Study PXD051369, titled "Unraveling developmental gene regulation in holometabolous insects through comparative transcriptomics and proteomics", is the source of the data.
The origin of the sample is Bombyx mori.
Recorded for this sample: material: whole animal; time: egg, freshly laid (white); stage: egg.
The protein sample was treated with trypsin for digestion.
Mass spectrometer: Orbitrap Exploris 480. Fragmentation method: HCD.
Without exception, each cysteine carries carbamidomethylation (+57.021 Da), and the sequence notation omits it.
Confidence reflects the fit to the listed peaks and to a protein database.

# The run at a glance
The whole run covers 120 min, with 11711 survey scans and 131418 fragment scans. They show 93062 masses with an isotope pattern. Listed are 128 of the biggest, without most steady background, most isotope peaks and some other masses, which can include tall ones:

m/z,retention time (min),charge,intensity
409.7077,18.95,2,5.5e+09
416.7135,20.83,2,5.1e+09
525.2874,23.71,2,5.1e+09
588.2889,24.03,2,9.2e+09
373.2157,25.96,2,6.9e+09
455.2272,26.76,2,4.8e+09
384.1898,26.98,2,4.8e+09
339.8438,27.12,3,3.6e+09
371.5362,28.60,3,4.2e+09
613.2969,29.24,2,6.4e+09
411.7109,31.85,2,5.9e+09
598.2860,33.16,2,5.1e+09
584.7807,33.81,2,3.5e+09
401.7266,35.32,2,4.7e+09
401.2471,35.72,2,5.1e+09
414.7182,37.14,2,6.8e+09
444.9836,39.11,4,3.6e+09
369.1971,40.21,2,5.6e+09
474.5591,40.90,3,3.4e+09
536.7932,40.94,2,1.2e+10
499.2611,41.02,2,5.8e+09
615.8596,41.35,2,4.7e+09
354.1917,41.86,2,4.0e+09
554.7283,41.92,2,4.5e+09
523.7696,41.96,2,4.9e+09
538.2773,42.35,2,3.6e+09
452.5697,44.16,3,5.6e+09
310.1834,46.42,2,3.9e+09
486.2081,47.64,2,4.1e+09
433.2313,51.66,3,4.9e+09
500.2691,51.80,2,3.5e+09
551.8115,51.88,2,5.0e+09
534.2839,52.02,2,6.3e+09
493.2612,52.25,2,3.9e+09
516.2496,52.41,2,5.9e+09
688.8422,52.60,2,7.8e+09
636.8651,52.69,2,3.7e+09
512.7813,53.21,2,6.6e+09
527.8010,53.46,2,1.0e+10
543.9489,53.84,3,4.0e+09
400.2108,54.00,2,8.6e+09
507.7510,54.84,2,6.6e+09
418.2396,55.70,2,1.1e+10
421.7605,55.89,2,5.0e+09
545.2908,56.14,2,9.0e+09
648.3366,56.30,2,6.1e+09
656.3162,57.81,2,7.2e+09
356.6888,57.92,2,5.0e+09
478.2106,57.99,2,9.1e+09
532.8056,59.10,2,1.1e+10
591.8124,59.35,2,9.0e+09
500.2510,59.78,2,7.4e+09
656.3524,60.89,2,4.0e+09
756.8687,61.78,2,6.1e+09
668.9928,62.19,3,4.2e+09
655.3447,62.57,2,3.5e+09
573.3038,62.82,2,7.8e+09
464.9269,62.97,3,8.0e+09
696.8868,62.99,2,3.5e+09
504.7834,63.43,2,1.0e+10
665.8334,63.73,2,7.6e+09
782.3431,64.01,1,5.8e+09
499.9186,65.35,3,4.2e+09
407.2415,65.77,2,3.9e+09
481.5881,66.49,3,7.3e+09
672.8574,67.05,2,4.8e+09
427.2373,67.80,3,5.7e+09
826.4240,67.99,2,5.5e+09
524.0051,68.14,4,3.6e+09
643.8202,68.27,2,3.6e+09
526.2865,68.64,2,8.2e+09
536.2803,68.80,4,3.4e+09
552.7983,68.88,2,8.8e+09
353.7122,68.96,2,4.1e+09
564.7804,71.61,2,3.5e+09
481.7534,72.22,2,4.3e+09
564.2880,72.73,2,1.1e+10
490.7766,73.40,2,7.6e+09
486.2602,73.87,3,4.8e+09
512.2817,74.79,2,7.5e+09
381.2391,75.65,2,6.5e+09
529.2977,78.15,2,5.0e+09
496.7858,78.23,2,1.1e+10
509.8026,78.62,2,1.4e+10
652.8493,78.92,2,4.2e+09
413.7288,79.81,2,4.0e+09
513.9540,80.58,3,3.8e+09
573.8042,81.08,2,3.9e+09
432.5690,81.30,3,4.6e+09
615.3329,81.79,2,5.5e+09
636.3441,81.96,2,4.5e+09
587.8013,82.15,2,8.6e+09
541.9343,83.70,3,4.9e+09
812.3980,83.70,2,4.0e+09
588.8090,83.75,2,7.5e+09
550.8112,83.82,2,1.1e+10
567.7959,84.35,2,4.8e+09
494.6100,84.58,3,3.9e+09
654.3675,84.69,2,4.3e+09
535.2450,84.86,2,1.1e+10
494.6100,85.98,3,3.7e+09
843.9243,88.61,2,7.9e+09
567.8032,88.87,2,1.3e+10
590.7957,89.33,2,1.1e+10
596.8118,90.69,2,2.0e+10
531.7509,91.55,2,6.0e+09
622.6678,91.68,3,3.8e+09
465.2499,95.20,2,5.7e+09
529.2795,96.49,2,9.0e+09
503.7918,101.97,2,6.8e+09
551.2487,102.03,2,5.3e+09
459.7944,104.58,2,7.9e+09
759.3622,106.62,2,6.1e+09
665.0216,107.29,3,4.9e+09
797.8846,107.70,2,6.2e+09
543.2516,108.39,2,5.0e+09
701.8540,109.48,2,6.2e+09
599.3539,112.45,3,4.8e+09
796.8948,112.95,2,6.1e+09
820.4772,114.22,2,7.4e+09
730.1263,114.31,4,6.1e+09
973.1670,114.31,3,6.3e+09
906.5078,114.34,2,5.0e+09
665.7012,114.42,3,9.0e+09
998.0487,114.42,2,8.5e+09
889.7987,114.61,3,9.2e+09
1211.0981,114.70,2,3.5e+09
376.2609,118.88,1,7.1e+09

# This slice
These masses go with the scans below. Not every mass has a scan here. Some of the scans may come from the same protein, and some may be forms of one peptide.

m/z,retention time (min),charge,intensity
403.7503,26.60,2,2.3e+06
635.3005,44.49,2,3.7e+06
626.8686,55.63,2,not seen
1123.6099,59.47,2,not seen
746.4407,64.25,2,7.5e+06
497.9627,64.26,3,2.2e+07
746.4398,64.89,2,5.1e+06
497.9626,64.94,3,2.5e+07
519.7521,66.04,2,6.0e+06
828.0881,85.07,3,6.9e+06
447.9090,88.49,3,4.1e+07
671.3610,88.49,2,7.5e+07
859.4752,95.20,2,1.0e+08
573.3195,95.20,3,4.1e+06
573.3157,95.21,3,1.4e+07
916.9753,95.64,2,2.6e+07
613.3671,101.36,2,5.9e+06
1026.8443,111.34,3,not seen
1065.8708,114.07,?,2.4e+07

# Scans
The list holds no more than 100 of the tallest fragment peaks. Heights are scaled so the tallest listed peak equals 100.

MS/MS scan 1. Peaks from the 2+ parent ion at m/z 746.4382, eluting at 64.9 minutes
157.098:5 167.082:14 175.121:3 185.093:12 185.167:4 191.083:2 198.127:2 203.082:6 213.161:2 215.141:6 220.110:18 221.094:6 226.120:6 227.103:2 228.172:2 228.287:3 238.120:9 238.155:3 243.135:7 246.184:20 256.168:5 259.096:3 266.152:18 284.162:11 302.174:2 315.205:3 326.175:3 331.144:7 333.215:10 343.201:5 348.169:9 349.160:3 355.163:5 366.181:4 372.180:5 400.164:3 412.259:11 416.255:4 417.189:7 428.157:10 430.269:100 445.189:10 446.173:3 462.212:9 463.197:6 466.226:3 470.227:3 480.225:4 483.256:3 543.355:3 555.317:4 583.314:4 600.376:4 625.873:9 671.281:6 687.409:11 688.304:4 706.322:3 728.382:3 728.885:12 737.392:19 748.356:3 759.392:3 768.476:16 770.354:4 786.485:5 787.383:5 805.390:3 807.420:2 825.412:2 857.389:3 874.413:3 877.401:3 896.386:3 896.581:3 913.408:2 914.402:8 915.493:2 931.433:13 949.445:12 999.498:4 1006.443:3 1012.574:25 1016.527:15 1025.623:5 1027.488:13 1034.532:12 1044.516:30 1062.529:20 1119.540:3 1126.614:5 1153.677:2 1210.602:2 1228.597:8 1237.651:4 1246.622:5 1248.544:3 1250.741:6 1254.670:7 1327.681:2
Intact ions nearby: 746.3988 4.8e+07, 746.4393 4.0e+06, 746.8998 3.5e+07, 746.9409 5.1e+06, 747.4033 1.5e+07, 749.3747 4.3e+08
Candidate: AGIPQEKPVLGINR [high]
Protein: Putative acetyl transferase (Bmat1, C6L8Q2)
Fragment ions:
| m/z | ion |
|---|---|
| 175.121 | y1 |
| 768.476 | y7 |
| 896.581 | y8 |
| 1025.623 | y9 |
| 1153.677 | y10 |
| 1250.741 | y11 |
| 625.873 | y11^2 |
Probably mixed in: IEELEEEVESER [z=2] - b2 243.135, b3 372.180, y6 748.356, y7 877.401, y8 1006.443

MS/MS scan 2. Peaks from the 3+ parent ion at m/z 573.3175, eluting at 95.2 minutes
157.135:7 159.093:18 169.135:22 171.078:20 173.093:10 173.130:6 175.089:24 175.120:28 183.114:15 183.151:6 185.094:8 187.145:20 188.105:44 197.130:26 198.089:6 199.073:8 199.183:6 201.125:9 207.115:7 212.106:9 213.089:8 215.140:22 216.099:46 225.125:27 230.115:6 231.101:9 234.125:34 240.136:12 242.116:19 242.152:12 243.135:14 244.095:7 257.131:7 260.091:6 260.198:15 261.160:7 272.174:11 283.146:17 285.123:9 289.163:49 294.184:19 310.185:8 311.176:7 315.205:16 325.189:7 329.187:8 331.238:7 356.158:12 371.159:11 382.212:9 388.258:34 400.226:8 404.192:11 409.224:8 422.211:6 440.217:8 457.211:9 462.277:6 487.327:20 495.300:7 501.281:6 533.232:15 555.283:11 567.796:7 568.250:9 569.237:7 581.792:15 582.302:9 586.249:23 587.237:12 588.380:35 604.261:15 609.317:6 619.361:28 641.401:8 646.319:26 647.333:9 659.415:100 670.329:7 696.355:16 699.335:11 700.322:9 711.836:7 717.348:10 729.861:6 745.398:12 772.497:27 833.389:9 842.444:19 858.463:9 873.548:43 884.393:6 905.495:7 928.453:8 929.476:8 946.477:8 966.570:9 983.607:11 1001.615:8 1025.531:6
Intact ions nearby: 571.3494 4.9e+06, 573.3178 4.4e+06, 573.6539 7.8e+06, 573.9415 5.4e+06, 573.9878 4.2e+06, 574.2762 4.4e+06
Candidate: NTSATELQTIATVGALK [very high]
Protein: Putative acetyl transferase (Bmat1, C6L8Q2)
Fragment ions:
| m/z | ion |
|---|---|
| 260.198 | y2 |
| 331.238 | y3 |
| 388.258 | y4 |
| 487.327 | y5 |
| 588.380 | y6 |
| 659.415 | y7 |
| 772.497 | y8 |
| 873.548 | y9 |
| 1001.615 | y10 |
| 216.099 | b2 |
| 604.261 | b6 |
| 717.348 | b7 |
| 641.401 | y7-18 |
| 983.607 | y10-18 |
| 198.089 | b2-18 |
| 199.073 | b2-17 |
| 285.123 | b3-18 |
| 356.158 | b4-18 |
| 457.211 | b5-18 |
| 586.249 | b6-18 |
| 587.237 | b6-17 |
| 699.335 | b7-18 |
| 700.322 | b7-17 |
| 928.453 | b9-18 |
| 188.105 | a2 |
| 242.152 | int GAL |
| 329.187 | int ATVG |

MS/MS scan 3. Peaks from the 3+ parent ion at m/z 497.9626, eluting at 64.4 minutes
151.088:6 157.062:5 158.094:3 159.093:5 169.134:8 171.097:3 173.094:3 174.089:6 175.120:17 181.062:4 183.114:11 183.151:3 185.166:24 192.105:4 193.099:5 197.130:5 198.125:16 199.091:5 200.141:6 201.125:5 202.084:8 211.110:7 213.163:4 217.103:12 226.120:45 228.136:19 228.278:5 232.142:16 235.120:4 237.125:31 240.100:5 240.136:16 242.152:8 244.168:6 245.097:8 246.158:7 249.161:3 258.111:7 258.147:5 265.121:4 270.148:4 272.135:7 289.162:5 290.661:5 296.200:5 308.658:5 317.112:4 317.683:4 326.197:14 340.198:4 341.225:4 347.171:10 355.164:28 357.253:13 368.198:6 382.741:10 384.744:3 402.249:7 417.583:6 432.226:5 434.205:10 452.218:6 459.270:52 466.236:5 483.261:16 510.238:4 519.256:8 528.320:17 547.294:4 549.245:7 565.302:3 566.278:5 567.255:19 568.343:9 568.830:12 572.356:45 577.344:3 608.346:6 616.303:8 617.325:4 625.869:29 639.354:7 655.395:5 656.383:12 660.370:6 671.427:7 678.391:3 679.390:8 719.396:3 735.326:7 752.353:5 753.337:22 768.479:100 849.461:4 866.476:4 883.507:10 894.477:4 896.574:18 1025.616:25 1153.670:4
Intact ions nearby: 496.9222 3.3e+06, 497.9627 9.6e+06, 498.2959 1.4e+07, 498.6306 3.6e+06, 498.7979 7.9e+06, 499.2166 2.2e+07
Same neutral mass as scan 1, at another charge. The peaks in common include that scan's y1, y7, y8, y9, y10 and y11^2.
Candidate: AGIPQEKPVLGINR [very high]
Protein: Putative acetyl transferase (Bmat1, C6L8Q2)
Fragment ions:
| m/z | ion |
|---|---|
| 175.120 | y1 |
| 289.162 | y2 |
| 402.249 | y3 |
| 459.270 | y4 |
| 572.356 | y5 |
| 671.427 | y6 |
| 768.479 | y7 |
| 384.744 | y7^2 |
| 896.574 | y8 |
| 1025.616 | y9 |
| 1153.670 | y10 |
| 577.344 | y10^2 |
| 625.869 | y11^2 |
| 417.583 | y11^3 |
| 242.152 | b3 |
| 158.094 | y1-17 |
| 272.135 | y2-17 |
| 568.830 | y10-17^2 |
| 355.164 | int PQE |
| 483.261 | int PQEK |

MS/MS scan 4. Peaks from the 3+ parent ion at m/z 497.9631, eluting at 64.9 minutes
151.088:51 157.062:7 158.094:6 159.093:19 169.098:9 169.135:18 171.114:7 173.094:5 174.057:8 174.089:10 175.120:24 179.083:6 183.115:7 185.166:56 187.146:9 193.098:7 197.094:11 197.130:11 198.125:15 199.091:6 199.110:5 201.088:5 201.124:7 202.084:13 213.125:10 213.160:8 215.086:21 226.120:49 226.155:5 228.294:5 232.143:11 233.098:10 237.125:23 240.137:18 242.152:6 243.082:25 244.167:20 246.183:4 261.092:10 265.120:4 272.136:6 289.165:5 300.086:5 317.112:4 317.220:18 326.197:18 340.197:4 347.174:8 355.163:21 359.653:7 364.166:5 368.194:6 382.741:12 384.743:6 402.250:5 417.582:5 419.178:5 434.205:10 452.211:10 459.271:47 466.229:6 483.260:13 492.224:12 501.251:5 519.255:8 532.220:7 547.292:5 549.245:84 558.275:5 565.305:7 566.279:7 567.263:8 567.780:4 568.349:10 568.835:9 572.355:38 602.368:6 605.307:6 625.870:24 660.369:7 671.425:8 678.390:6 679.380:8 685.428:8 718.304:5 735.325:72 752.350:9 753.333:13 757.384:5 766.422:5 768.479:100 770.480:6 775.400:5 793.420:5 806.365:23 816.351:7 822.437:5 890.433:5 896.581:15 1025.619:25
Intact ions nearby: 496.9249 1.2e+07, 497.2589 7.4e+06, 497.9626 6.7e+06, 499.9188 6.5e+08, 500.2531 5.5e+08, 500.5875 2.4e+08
The same precursor as scan 3. Shared peaks include scan 3's y5, y6, y7, y7^2, y8, y9, y11^2 and y11^3.
Candidate: AGIPQEKPVLGINR [very high]
Protein: Putative acetyl transferase (Bmat1, C6L8Q2)
Fragment ions:
| m/z | ion |
|---|---|
| 175.120 | y1 |
| 289.165 | y2 |
| 402.250 | y3 |
| 459.271 | y4 |
| 572.355 | y5 |
| 671.425 | y6 |
| 768.479 | y7 |
| 384.743 | y7^2 |
| 896.581 | y8 |
| 1025.619 | y9 |
| 625.870 | y11^2 |
| 417.582 | y11^3 |
| 242.152 | b3 |
| 602.368 | b12^2 |
| 158.094 | y1-17 |
| 272.136 | y2-17 |
| 568.835 | y10-17^2 |
| 355.163 | int PQE |
| 483.260 | int PQEK |
| 679.380 | int PQEKPV |

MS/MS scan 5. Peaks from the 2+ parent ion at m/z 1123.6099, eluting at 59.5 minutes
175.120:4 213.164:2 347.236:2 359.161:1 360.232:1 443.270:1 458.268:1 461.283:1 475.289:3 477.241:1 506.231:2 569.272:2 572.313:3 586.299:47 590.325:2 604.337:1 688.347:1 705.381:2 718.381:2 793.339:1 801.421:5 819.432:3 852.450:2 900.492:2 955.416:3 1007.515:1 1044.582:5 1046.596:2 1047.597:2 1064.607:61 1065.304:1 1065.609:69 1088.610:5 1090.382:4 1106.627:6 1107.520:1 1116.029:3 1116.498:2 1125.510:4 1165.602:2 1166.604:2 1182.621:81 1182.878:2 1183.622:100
Candidate: unknown

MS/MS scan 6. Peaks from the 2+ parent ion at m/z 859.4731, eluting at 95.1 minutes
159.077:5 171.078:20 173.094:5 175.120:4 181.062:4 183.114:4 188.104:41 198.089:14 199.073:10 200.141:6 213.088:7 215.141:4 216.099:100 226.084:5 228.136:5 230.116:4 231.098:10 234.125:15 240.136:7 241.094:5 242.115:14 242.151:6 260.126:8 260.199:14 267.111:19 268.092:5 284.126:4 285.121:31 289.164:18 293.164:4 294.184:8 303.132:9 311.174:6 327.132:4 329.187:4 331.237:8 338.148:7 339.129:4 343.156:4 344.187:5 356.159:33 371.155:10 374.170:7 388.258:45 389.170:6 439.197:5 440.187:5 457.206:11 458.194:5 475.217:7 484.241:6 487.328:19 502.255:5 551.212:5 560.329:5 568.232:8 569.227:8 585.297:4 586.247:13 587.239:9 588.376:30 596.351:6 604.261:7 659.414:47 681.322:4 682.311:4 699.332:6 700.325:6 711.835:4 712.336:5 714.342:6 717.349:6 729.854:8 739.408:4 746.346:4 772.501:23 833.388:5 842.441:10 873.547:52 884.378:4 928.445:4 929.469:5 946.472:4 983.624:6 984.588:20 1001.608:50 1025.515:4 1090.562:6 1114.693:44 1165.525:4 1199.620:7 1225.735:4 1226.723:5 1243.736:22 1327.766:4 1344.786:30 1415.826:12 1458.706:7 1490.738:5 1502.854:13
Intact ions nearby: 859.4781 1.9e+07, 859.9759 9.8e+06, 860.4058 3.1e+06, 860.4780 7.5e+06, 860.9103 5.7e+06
Same neutral mass as scan 2, in a different charge state and at about the same time. Recurring here: scan 2's y3, y4, y5, y6, y7, y8, y9 and y10.
Candidate: NTSATELQTIATVGALK [very high]
Protein: Putative acetyl transferase (Bmat1, C6L8Q2)
Fragment ions:
| m/z | ion |
|---|---|
| 260.199 | y2 |
| 331.237 | y3 |
| 388.258 | y4 |
| 487.328 | y5 |
| 588.376 | y6 |
| 659.414 | y7 |
| 772.501 | y8 |
| 873.547 | y9 |
| 1001.608 | y10 |
| 1114.693 | y11 |
| 1243.736 | y12 |
| 1344.786 | y13 |
| 1415.826 | y14 |
| 1502.854 | y15 |
| 216.099 | b2 |
| 303.132 | b3 |
| 374.170 | b4 |
| 475.217 | b5 |
| 604.261 | b6 |
| 717.349 | b7 |
| 984.588 | y10-17 |
| 1225.735 | y12-18 |
| 1327.766 | y13-17 |
| 198.089 | b2-18 |
| 199.073 | b2-17 |
| 285.121 | b3-18 |
| 356.159 | b4-18 |
| 457.206 | b5-18 |
| 458.194 | b5-17 |
| 586.247 | b6-18 |
| 587.239 | b6-17 |
| 699.332 | b7-18 |
| 700.325 | b7-17 |
| 928.445 | b9-18 |
| 188.104 | a2 |
| 159.077 | int SA |
| 173.094 | int AT |
| 213.088 | int TE-18 |
| 215.141 | int TI |
| 228.136 | int VGA |
| 230.116 | int QT |
| 231.098 | int TE |
| 242.115 | int TSA-18 |
| 242.151 | int LQ |
| 260.126 | int TSA |
| 329.187 | int ATVG |
| 344.187 | int TEL |
| 389.170 | int SATE |

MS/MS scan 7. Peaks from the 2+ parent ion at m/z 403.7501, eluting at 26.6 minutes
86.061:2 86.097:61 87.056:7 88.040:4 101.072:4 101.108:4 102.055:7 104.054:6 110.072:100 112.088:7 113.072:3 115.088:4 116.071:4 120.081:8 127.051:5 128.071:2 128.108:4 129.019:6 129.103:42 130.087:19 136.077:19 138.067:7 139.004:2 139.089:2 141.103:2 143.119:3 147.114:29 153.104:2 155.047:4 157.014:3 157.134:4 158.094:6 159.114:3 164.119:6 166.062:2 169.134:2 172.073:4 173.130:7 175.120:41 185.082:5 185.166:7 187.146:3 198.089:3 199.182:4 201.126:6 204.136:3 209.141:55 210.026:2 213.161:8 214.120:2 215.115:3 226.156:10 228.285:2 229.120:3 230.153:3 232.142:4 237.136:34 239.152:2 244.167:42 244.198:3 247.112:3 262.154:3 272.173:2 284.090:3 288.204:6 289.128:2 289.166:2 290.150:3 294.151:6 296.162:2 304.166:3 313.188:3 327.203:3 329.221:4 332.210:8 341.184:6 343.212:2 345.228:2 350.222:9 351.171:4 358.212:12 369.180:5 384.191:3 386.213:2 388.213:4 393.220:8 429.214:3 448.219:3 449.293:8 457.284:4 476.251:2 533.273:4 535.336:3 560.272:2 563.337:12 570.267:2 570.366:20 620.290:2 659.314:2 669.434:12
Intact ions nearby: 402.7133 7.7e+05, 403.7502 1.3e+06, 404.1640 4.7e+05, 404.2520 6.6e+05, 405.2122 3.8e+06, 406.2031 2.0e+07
Candidate: HVLVNPK [very high]
Protein: Actin-related protein 10 (A0A8R2AN09)
Fragment ions:
| m/z | ion |
|---|---|
| 147.114 | y1 |
| 244.167 | y2 |
| 358.212 | y3 |
| 457.284 | y4 |
| 570.366 | y5 |
| 669.434 | y6 |
| 237.136 | b2 |
| 350.222 | b3 |
| 449.293 | b4 |
| 563.337 | b5 |
| 129.103 | y1-18 |
| 130.087 | y1-17 |
| 226.156 | y2-18 |
| 341.184 | y3-17 |
| 332.210 | b3-18 |
| 209.141 | a2 |
| 185.166 | int VL-28 |
| 213.161 | int VL |
| 214.120 | int VN |
| 327.203 | int LVN |
| 86.097 | Imm-L/I |
| 87.056 | Imm-N |
| 101.108 | Imm-K |
| 110.072 | Imm-H |

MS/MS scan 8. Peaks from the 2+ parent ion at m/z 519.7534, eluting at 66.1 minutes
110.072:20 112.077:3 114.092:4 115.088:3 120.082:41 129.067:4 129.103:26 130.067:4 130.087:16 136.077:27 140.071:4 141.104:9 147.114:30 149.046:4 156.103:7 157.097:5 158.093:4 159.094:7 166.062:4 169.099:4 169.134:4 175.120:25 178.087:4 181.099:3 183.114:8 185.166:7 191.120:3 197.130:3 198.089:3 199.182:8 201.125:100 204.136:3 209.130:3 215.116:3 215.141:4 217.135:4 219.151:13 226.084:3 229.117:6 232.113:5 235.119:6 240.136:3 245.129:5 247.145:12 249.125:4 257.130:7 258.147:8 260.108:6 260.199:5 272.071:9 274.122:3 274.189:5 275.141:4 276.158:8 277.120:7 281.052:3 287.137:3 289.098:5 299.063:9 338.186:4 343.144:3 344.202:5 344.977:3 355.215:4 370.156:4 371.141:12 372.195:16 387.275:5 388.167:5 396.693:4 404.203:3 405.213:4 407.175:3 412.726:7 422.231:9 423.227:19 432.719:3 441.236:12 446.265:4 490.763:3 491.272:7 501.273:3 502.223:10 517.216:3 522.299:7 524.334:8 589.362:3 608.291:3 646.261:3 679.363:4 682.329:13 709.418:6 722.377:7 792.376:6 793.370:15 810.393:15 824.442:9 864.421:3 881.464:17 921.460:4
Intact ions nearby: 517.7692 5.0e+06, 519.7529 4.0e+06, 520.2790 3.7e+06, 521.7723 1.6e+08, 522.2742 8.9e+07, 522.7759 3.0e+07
Candidate: DIQCVFEK [very high]
Protein: Uncharacterized protein (A0A8R2ALN4)
Fragment ions:
| m/z | ion |
|---|---|
| 147.114 | y1 |
| 276.158 | y2 |
| 423.227 | y3 |
| 522.299 | y4 |
| 682.329 | y5 |
| 810.393 | y6 |
| 229.117 | b2 |
| 517.216 | b4 |
| 129.103 | y1-18 |
| 130.087 | y1-17 |
| 258.147 | y2-18 |
| 405.213 | y3-18 |
| 792.376 | y6-18 |
| 793.370 | y6-17 |
| 396.693 | y6-18^2 |
| 201.125 | a2 |
| 388.167 | int QCV |
| 120.082 | Imm-F |

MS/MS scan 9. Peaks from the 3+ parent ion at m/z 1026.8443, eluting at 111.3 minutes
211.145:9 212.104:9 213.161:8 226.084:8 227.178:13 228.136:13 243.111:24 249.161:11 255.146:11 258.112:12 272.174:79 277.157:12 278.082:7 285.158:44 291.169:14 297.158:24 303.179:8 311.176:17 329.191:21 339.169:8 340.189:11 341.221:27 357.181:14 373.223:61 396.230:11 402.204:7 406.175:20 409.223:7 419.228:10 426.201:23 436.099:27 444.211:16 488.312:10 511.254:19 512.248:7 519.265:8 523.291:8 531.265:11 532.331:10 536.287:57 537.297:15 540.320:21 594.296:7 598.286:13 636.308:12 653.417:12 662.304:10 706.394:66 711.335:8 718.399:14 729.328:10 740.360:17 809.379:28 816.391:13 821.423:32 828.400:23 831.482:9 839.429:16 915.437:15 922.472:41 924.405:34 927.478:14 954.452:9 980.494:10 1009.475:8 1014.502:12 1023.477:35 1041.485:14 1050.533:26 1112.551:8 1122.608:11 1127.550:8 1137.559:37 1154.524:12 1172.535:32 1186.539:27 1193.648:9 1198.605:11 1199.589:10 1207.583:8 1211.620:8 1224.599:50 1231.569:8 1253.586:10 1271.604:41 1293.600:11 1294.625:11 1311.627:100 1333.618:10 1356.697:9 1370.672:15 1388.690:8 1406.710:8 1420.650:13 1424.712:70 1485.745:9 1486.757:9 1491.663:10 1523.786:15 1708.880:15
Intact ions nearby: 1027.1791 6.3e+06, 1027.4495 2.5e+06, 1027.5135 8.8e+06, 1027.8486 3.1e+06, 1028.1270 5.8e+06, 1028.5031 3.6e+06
Candidate: EAGVSPAQVDSMVVGQVISSSQTDGIYTPR [very high]
Protein: Putative acetyl transferase (Bmat1, C6L8Q2)
Fragment ions:
| m/z | ion |
|---|---|
| 272.174 | y2 |
| 373.223 | y3 |
| 536.287 | y4 |
| 706.394 | y6 |
| 821.423 | y7 |
| 922.472 | y8 |
| 1050.533 | y9 |
| 1137.559 | y10 |
| 1224.599 | y11 |
| 1311.627 | y12 |
| 1424.712 | y13 |
| 1523.786 | y14 |
| 1708.880 | y16 |
| 258.112 | b3 |
| 357.181 | b4 |
| 444.211 | b5 |
| 740.360 | b8 |
| 839.429 | b9 |
| 954.452 | b10 |
| 1041.485 | b11 |
| 1172.535 | b12 |
| 1271.604 | b13 |
| 1370.672 | b14 |
| 255.146 | y2-17 |
| 519.265 | y4-17 |
| 402.204 | y7-18^2 |
| 1207.583 | y11-17 |
| 1406.710 | y13-18 |
| 339.169 | b4-18 |
| 426.201 | b5-18 |
| 594.296 | b7-18 |
| 1023.477 | b11-18 |
| 1154.524 | b12-18 |
| 1253.586 | b13-18 |
| 213.161 | int VI |
| 228.136 | int QV |
| 249.161 | int IY-28 |
| 277.157 | int IY |
| 285.158 | int VGQ |
| 297.158 | int PAQ |
| 341.221 | int QVI |
| 396.230 | int PAQV |
| 511.254 | int PAQVD |
| 598.286 | int PAQVDS |
Probably mixed in: M[Oxidation]NCM[Oxidation]EYAYQLWLQGSK [z=2] - y3 291.169, y4 419.228, y6 718.399, y7 831.482, y9 1122.608, y10 1193.648, y11 1356.697, y12 1485.745

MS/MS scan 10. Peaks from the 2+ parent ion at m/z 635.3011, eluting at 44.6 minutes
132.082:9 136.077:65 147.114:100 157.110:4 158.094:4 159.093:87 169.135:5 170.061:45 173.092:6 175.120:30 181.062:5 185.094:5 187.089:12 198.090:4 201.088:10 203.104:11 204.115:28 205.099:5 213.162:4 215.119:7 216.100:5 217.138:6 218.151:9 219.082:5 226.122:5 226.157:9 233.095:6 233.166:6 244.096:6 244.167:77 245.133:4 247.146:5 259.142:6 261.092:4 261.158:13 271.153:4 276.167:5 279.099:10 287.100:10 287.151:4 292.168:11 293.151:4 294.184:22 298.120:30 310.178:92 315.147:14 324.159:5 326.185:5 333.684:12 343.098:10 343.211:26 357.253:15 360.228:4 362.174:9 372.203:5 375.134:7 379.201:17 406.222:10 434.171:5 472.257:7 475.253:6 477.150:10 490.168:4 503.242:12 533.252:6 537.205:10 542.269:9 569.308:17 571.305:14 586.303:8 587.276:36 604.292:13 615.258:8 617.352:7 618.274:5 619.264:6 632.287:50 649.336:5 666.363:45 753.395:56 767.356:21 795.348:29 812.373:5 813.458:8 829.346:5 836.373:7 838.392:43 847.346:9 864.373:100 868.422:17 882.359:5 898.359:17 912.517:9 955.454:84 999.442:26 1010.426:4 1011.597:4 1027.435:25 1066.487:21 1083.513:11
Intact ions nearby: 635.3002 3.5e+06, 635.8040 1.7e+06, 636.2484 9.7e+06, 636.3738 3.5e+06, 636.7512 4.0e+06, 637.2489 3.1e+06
Candidate: WQSDSPPEPAR [very high]
Protein: Actin-related protein 10 (A0A8R2AN09)
Fragment ions:
| m/z | ion |
|---|---|
| 175.120 | y1 |
| 343.211 | y3 |
| 472.257 | y4 |
| 569.308 | y5 |
| 666.363 | y6 |
| 333.684 | y6^2 |
| 753.395 | y7 |
| 868.422 | y8 |
| 955.454 | y9 |
| 1083.513 | y10 |
| 315.147 | b2 |
| 157.110 | y1-18 |
| 158.094 | y1-17 |
| 326.185 | y3-17 |
| 649.336 | y6-17 |
| 1066.487 | y10-17 |
| 533.252 | y10-18^2 |
| 298.120 | b2-17 |
| 287.151 | a2 |
| 324.159 | int PPE |
| 159.093 | Imm-W |

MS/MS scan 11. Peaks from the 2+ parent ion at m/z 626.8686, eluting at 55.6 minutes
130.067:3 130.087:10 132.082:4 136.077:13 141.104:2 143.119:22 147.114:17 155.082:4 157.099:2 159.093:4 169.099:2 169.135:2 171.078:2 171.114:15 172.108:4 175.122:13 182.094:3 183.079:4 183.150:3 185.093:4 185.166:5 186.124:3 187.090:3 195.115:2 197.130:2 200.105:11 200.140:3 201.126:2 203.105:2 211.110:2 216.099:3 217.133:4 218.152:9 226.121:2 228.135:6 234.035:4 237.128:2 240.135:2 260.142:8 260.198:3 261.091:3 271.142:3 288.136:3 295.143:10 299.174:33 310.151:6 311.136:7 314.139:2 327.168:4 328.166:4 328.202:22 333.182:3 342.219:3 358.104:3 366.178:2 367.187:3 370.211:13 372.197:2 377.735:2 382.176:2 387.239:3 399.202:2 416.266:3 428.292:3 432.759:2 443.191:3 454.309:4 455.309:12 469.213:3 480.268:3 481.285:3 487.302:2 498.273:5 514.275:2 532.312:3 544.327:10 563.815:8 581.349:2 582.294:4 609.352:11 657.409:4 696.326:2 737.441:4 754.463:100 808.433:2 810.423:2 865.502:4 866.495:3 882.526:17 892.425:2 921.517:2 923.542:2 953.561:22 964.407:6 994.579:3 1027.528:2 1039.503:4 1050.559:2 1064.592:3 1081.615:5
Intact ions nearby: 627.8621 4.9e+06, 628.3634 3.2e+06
Candidate: AVQAQPLGAAAVR at M+1 [very high]
Protein: Actin-related protein 10 (A0A8R2AN09)
Fragment ions:
| m/z | ion |
|---|---|
| 175.122 | y1 |
| 416.266 | y4 |
| 487.302 | y5 |
| 544.327 | y6 |
| 657.409 | y7 |
| 754.463 | y8 |
| 377.735 | y8^2 |
| 882.526 | y9 |
| 953.561 | y10 |
| 1081.615 | y11 |
| 171.114 | b2 |
| 299.174 | b3 |
| 370.211 | b4 |
| 498.273 | b5 |
| 328.202 | y3-17 |
| 737.441 | y8-17 |
| 865.502 | y9-17 |
| 1064.592 | y11-17 |
| 143.119 | a2 |
| 342.219 | a4 |
| 172.108 | int QA-28 |
| 200.105 | int QA |
| 200.140 | int VQ-28 |
| 226.121 | int QP |
| 228.135 | int VQ |
| 271.142 | int GAAA |
| 328.166 | int QAQ |

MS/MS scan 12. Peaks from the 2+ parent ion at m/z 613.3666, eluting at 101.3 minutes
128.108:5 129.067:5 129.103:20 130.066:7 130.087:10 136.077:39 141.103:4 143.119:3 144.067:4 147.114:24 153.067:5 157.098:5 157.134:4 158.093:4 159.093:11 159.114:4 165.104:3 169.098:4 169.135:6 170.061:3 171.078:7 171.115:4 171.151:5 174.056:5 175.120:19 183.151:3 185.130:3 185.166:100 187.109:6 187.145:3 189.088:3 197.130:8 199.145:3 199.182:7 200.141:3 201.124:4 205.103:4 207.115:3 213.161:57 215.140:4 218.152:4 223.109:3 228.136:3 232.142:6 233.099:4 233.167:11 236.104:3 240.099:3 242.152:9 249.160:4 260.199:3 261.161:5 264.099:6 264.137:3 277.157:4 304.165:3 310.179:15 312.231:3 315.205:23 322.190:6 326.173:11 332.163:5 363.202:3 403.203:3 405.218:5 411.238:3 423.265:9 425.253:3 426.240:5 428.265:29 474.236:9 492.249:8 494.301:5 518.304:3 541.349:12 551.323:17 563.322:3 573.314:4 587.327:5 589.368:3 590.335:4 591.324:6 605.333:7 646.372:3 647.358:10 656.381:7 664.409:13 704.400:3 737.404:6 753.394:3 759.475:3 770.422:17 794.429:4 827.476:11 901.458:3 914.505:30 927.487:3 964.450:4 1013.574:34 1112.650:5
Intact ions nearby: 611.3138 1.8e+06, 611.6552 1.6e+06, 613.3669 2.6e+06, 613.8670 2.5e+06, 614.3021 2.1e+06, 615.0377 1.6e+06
Candidate: IVVSYLGALYK [very high]
Protein: Uncharacterized protein (A0A8R2LW80)
Fragment ions:
| m/z | ion |
|---|---|
| 147.114 | y1 |
| 310.179 | y2 |
| 423.265 | y3 |
| 494.301 | y4 |
| 551.323 | y5 |
| 664.409 | y6 |
| 827.476 | y7 |
| 914.505 | y8 |
| 1013.574 | y9 |
| 1112.650 | y10 |
| 213.161 | b2 |
| 312.231 | b3 |
| 129.103 | y1-18 |
| 130.087 | y1-17 |
| 185.166 | a2 |
| 129.067 | int GA |
| 143.119 | int LG-28 |
| 157.134 | int AL-28 |
| 159.114 | int VS-28 |
| 169.098 | int VS-18 |
| 171.115 | int LG |
| 171.151 | int VV-28 |
| 185.130 | int AL |
| 187.109 | int VS |
| 199.145 | int VV |
| 242.152 | int LGA |
| 249.160 | int YL-28 |
| 277.157 | int YL |
| 405.218 | int YLGA |
| 136.077 | Imm-Y |

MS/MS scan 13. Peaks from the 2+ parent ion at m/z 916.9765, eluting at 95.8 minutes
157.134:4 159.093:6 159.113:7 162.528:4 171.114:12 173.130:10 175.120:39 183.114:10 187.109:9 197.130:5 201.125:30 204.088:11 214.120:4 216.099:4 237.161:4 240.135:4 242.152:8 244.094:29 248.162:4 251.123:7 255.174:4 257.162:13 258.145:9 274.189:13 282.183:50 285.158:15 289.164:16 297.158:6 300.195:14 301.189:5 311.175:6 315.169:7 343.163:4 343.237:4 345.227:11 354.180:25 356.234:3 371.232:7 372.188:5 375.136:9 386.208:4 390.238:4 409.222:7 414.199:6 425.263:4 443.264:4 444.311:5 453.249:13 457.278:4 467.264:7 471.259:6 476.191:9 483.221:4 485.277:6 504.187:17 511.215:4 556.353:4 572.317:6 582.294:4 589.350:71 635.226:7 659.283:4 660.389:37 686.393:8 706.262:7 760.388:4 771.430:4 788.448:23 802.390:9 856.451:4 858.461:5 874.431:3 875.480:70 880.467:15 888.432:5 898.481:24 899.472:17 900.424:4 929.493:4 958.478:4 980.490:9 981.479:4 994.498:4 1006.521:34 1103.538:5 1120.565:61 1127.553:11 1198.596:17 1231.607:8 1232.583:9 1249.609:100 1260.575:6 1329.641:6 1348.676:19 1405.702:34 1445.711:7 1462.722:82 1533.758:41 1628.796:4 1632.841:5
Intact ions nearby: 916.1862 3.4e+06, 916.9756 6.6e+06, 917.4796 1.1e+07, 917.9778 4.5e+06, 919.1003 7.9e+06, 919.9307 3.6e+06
Candidate: ISVAGGVENMSQAPFAVR [very high]
Protein: Putative acetyl transferase (Bmat1, C6L8Q2)
Fragment ions:
| m/z | ion |
|---|---|
| 175.120 | y1 |
| 274.189 | y2 |
| 345.227 | y3 |
| 589.350 | y5 |
| 660.389 | y6 |
| 788.448 | y7 |
| 875.480 | y8 |
| 1006.521 | y9 |
| 1120.565 | y10 |
| 1249.609 | y11 |
| 1348.676 | y12 |
| 1405.702 | y13 |
| 1462.722 | y14 |
| 1533.758 | y15 |
| 1632.841 | y16 |
| 201.125 | b2 |
| 300.195 | b3 |
| 371.232 | b4 |
| 485.277 | b6 |
| 958.478 | b10 |
| 257.162 | y2-17 |
| 858.461 | y8-17 |
| 1103.538 | y10-17 |
| 1231.607 | y11-18 |
| 1232.583 | y11-17 |
| 183.114 | b2-18 |
| 282.183 | b3-18 |
| 467.264 | b6-18 |
| 173.130 | a2 |
| 343.237 | a4 |
| 457.278 | a6 |
| 159.113 | int SV-28 |
| 171.114 | int VA |
| 187.109 | int SV |
| 214.120 | int GGV |
| 216.099 | int SQ |
| 240.135 | int SVA-18 |
| 244.094 | int EN |
| 258.145 | int SVA |
| 285.158 | int VAGG |
| 297.158 | int QAP |
| 315.169 | int SVAG |
| 343.163 | int VEN |
| 375.136 | int ENM |

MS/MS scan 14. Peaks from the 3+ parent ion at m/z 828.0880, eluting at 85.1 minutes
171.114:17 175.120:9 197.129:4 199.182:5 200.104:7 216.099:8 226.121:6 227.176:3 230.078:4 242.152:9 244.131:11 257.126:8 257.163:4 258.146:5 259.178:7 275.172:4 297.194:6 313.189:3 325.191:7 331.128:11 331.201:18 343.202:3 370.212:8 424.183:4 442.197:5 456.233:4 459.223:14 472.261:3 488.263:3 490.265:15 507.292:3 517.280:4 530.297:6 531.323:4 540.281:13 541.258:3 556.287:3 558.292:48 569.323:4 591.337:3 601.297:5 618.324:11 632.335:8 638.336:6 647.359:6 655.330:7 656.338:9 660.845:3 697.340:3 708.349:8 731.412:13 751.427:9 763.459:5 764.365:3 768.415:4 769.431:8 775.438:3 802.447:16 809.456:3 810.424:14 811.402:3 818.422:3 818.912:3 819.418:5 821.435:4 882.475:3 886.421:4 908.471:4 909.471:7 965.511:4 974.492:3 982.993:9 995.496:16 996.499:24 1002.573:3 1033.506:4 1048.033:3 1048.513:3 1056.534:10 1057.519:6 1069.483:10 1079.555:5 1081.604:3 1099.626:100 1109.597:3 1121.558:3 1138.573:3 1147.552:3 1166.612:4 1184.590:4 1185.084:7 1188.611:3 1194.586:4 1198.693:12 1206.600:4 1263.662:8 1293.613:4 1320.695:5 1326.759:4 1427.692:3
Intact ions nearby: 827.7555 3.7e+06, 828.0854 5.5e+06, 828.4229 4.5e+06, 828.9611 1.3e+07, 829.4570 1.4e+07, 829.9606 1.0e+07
Candidate: LGAQFGITRDEVDNYALQSQQK at M+1 [very high]
Protein: Putative acetyl transferase (Bmat1, C6L8Q2)
Fragment ions:
| m/z | ion |
|---|---|
| 275.172 | y2 |
| 490.265 | y4 |
| 618.324 | y5 |
| 731.412 | y6 |
| 802.447 | y7 |
| 965.511 | y8 |
| 1079.555 | y9 |
| 540.281 | y9^2 |
| 1194.586 | y10 |
| 982.993 | y17^2 |
| 1056.534 | y18^2 |
| 1184.590 | y21^2 |
| 171.114 | b2 |
| 242.152 | b3 |
| 370.212 | b4 |
| 517.280 | b5 |
| 1188.611 | b11 |
| 996.499 | b18^2 |
| 257.163 | y2-18 |
| 258.146 | y2-17 |
| 601.297 | y5-17 |
| 556.287 | b6-18 |
| 257.126 | int GAQ |
| 313.189 | int ALQ |
| 1185.084 | y21^2 isotope |

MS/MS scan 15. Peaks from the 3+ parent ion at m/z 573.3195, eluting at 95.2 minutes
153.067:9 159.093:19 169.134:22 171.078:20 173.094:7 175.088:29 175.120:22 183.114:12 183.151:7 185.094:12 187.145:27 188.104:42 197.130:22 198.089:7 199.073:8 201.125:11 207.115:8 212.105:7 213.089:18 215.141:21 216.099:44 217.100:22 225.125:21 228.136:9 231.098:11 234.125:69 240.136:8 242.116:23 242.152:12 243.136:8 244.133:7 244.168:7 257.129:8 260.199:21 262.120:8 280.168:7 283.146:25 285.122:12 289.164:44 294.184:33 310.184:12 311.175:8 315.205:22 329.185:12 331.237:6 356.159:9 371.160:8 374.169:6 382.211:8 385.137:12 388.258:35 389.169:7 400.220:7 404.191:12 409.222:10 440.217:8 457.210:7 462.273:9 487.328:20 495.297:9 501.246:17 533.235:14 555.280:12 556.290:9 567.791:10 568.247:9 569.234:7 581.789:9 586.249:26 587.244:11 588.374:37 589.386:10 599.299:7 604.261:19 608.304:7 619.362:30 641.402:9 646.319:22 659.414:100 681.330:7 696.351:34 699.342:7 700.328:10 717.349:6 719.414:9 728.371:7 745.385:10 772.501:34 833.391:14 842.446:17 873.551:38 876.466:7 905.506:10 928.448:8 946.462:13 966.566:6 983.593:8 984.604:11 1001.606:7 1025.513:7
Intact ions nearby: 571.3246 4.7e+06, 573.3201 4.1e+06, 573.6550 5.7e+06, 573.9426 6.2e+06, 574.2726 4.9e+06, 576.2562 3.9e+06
The same neutral mass as scan 6, at another charge and at about the same time. The peaks in common include scan 6's y3, y4, y5, y6, y7, y8, y9 and y10.
Candidate: NTSATELQTIATVGALK [very high]
Protein: Putative acetyl transferase (Bmat1, C6L8Q2)
Fragment ions:
| m/z | ion |
|---|---|
| 260.199 | y2 |
| 331.237 | y3 |
| 388.258 | y4 |
| 487.328 | y5 |
| 244.168 | y5^2 |
| 588.374 | y6 |
| 659.414 | y7 |
| 772.501 | y8 |
| 873.551 | y9 |
| 1001.606 | y10 |
| 216.099 | b2 |
| 374.169 | b4 |
| 604.261 | b6 |
| 717.349 | b7 |
| 946.462 | b9 |
| 641.402 | y7-18 |
| 983.593 | y10-18 |
| 198.089 | b2-18 |
| 199.073 | b2-17 |
| 285.122 | b3-18 |
| 356.159 | b4-18 |
| 457.210 | b5-18 |
| 586.249 | b6-18 |
| 699.342 | b7-18 |
| 700.328 | b7-17 |
| 928.448 | b9-18 |
| 188.104 | a2 |
| 228.136 | int VGA |
| 242.152 | int GAL |
| 329.185 | int ATVG |
| 389.169 | int SATE |

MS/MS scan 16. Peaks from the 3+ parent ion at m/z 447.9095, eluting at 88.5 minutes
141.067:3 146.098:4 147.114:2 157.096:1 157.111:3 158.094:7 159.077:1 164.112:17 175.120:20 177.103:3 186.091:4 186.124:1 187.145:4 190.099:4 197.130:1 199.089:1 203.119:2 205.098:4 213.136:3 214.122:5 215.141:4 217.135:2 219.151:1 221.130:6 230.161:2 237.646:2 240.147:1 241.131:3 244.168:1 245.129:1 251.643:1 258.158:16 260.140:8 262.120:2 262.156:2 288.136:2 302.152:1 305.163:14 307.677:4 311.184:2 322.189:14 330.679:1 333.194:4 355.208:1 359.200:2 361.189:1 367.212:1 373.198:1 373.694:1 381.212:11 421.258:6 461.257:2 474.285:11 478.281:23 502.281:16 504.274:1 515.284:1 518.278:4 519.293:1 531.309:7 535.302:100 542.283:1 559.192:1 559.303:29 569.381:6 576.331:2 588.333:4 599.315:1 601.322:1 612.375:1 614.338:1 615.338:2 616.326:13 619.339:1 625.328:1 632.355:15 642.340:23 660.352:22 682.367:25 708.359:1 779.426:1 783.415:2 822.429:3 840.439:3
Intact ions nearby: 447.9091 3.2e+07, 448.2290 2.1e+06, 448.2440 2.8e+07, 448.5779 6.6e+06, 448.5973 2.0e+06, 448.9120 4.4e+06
Candidate: RTPFGTFGGVFR [very high]
Protein: Putative acetyl transferase (Bmat1, C6L8Q2)
Fragment ions:
| m/z | ion |
|---|---|
| 175.120 | y1 |
| 322.189 | y2 |
| 421.258 | y3 |
| 478.281 | y4 |
| 535.302 | y5 |
| 682.367 | y6 |
| 783.415 | y7 |
| 840.439 | y8 |
| 258.158 | b2 |
| 355.208 | b3 |
| 502.281 | b4 |
| 251.643 | b4^2 |
| 559.303 | b5 |
| 660.352 | b6 |
| 330.679 | b6^2 |
| 157.111 | y1-18 |
| 158.094 | y1-17 |
| 305.163 | y2-17 |
| 461.257 | y4-17 |
| 518.278 | y5-17 |
| 822.429 | y8-18 |
| 240.147 | b2-18 |
| 241.131 | b2-17 |
| 642.340 | b6-18 |
| 230.161 | a2 |
| 474.285 | a4 |
| 531.309 | a5 |
| 632.355 | a6 |
| 141.067 | int GT-18 |
| 159.077 | int GT |
| 177.103 | int FG-28 |
| 205.098 | int FG |
| 214.122 | int GGV |
| 217.135 | int PF-28 |
| 245.129 | int PF |
| 262.120 | int FGG |
| 302.152 | int PFG |
| 361.189 | int FGGV |

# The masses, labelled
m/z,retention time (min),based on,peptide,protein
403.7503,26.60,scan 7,HVLVNPK,Actin-related protein 10 (A0A8R2AN09)
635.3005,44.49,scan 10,WQSDSPPEPAR,Actin-related protein 10 (A0A8R2AN09)
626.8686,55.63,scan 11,AVQAQPLGAAAVR at M+1,Actin-related protein 10 (A0A8R2AN09)
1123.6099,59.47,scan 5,no label,-
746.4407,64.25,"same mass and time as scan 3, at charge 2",AGIPQEKPVLGINR,Bmat1
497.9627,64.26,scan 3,AGIPQEKPVLGINR,Bmat1
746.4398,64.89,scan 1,AGIPQEKPVLGINR,Bmat1
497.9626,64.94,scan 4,AGIPQEKPVLGINR,Bmat1
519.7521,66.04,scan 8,DIQCVFEK,Uncharacterized protein (A0A8R2ALN4)
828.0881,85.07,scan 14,LGAQFGITRDEVDNYALQSQQK at M+1,Bmat1
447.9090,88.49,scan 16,RTPFGTFGGVFR,Bmat1
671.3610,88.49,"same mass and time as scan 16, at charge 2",RTPFGTFGGVFR,Bmat1
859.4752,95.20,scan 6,NTSATELQTIATVGALK,Bmat1
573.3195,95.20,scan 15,NTSATELQTIATVGALK,Bmat1
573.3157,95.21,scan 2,NTSATELQTIATVGALK,Bmat1
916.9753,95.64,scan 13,ISVAGGVENMSQAPFAVR,Bmat1
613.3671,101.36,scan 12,IVVSYLGALYK,Uncharacterized protein (A0A8R2LW80)
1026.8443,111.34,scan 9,EAGVSPAQVDSMVVGQVISSSQTDGIYTPR,Bmat1
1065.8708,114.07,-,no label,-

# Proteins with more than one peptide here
- Scans 1, 2, 3, 4, 6, 9, 13, 14, 15 and 16: 6 peptides of Putative acetyl transferase (Bmat1, C6L8Q2). These scans cover residues 15-73, 79-92, 115-132 and 170-191 of its 396 residues.
- Scans 7, 10 and 11: 3 peptides of Actin-related protein 10 (A0A8R2AN09). These scans cover residues 78-84, 159-171 and 212-222 of its 389 residues.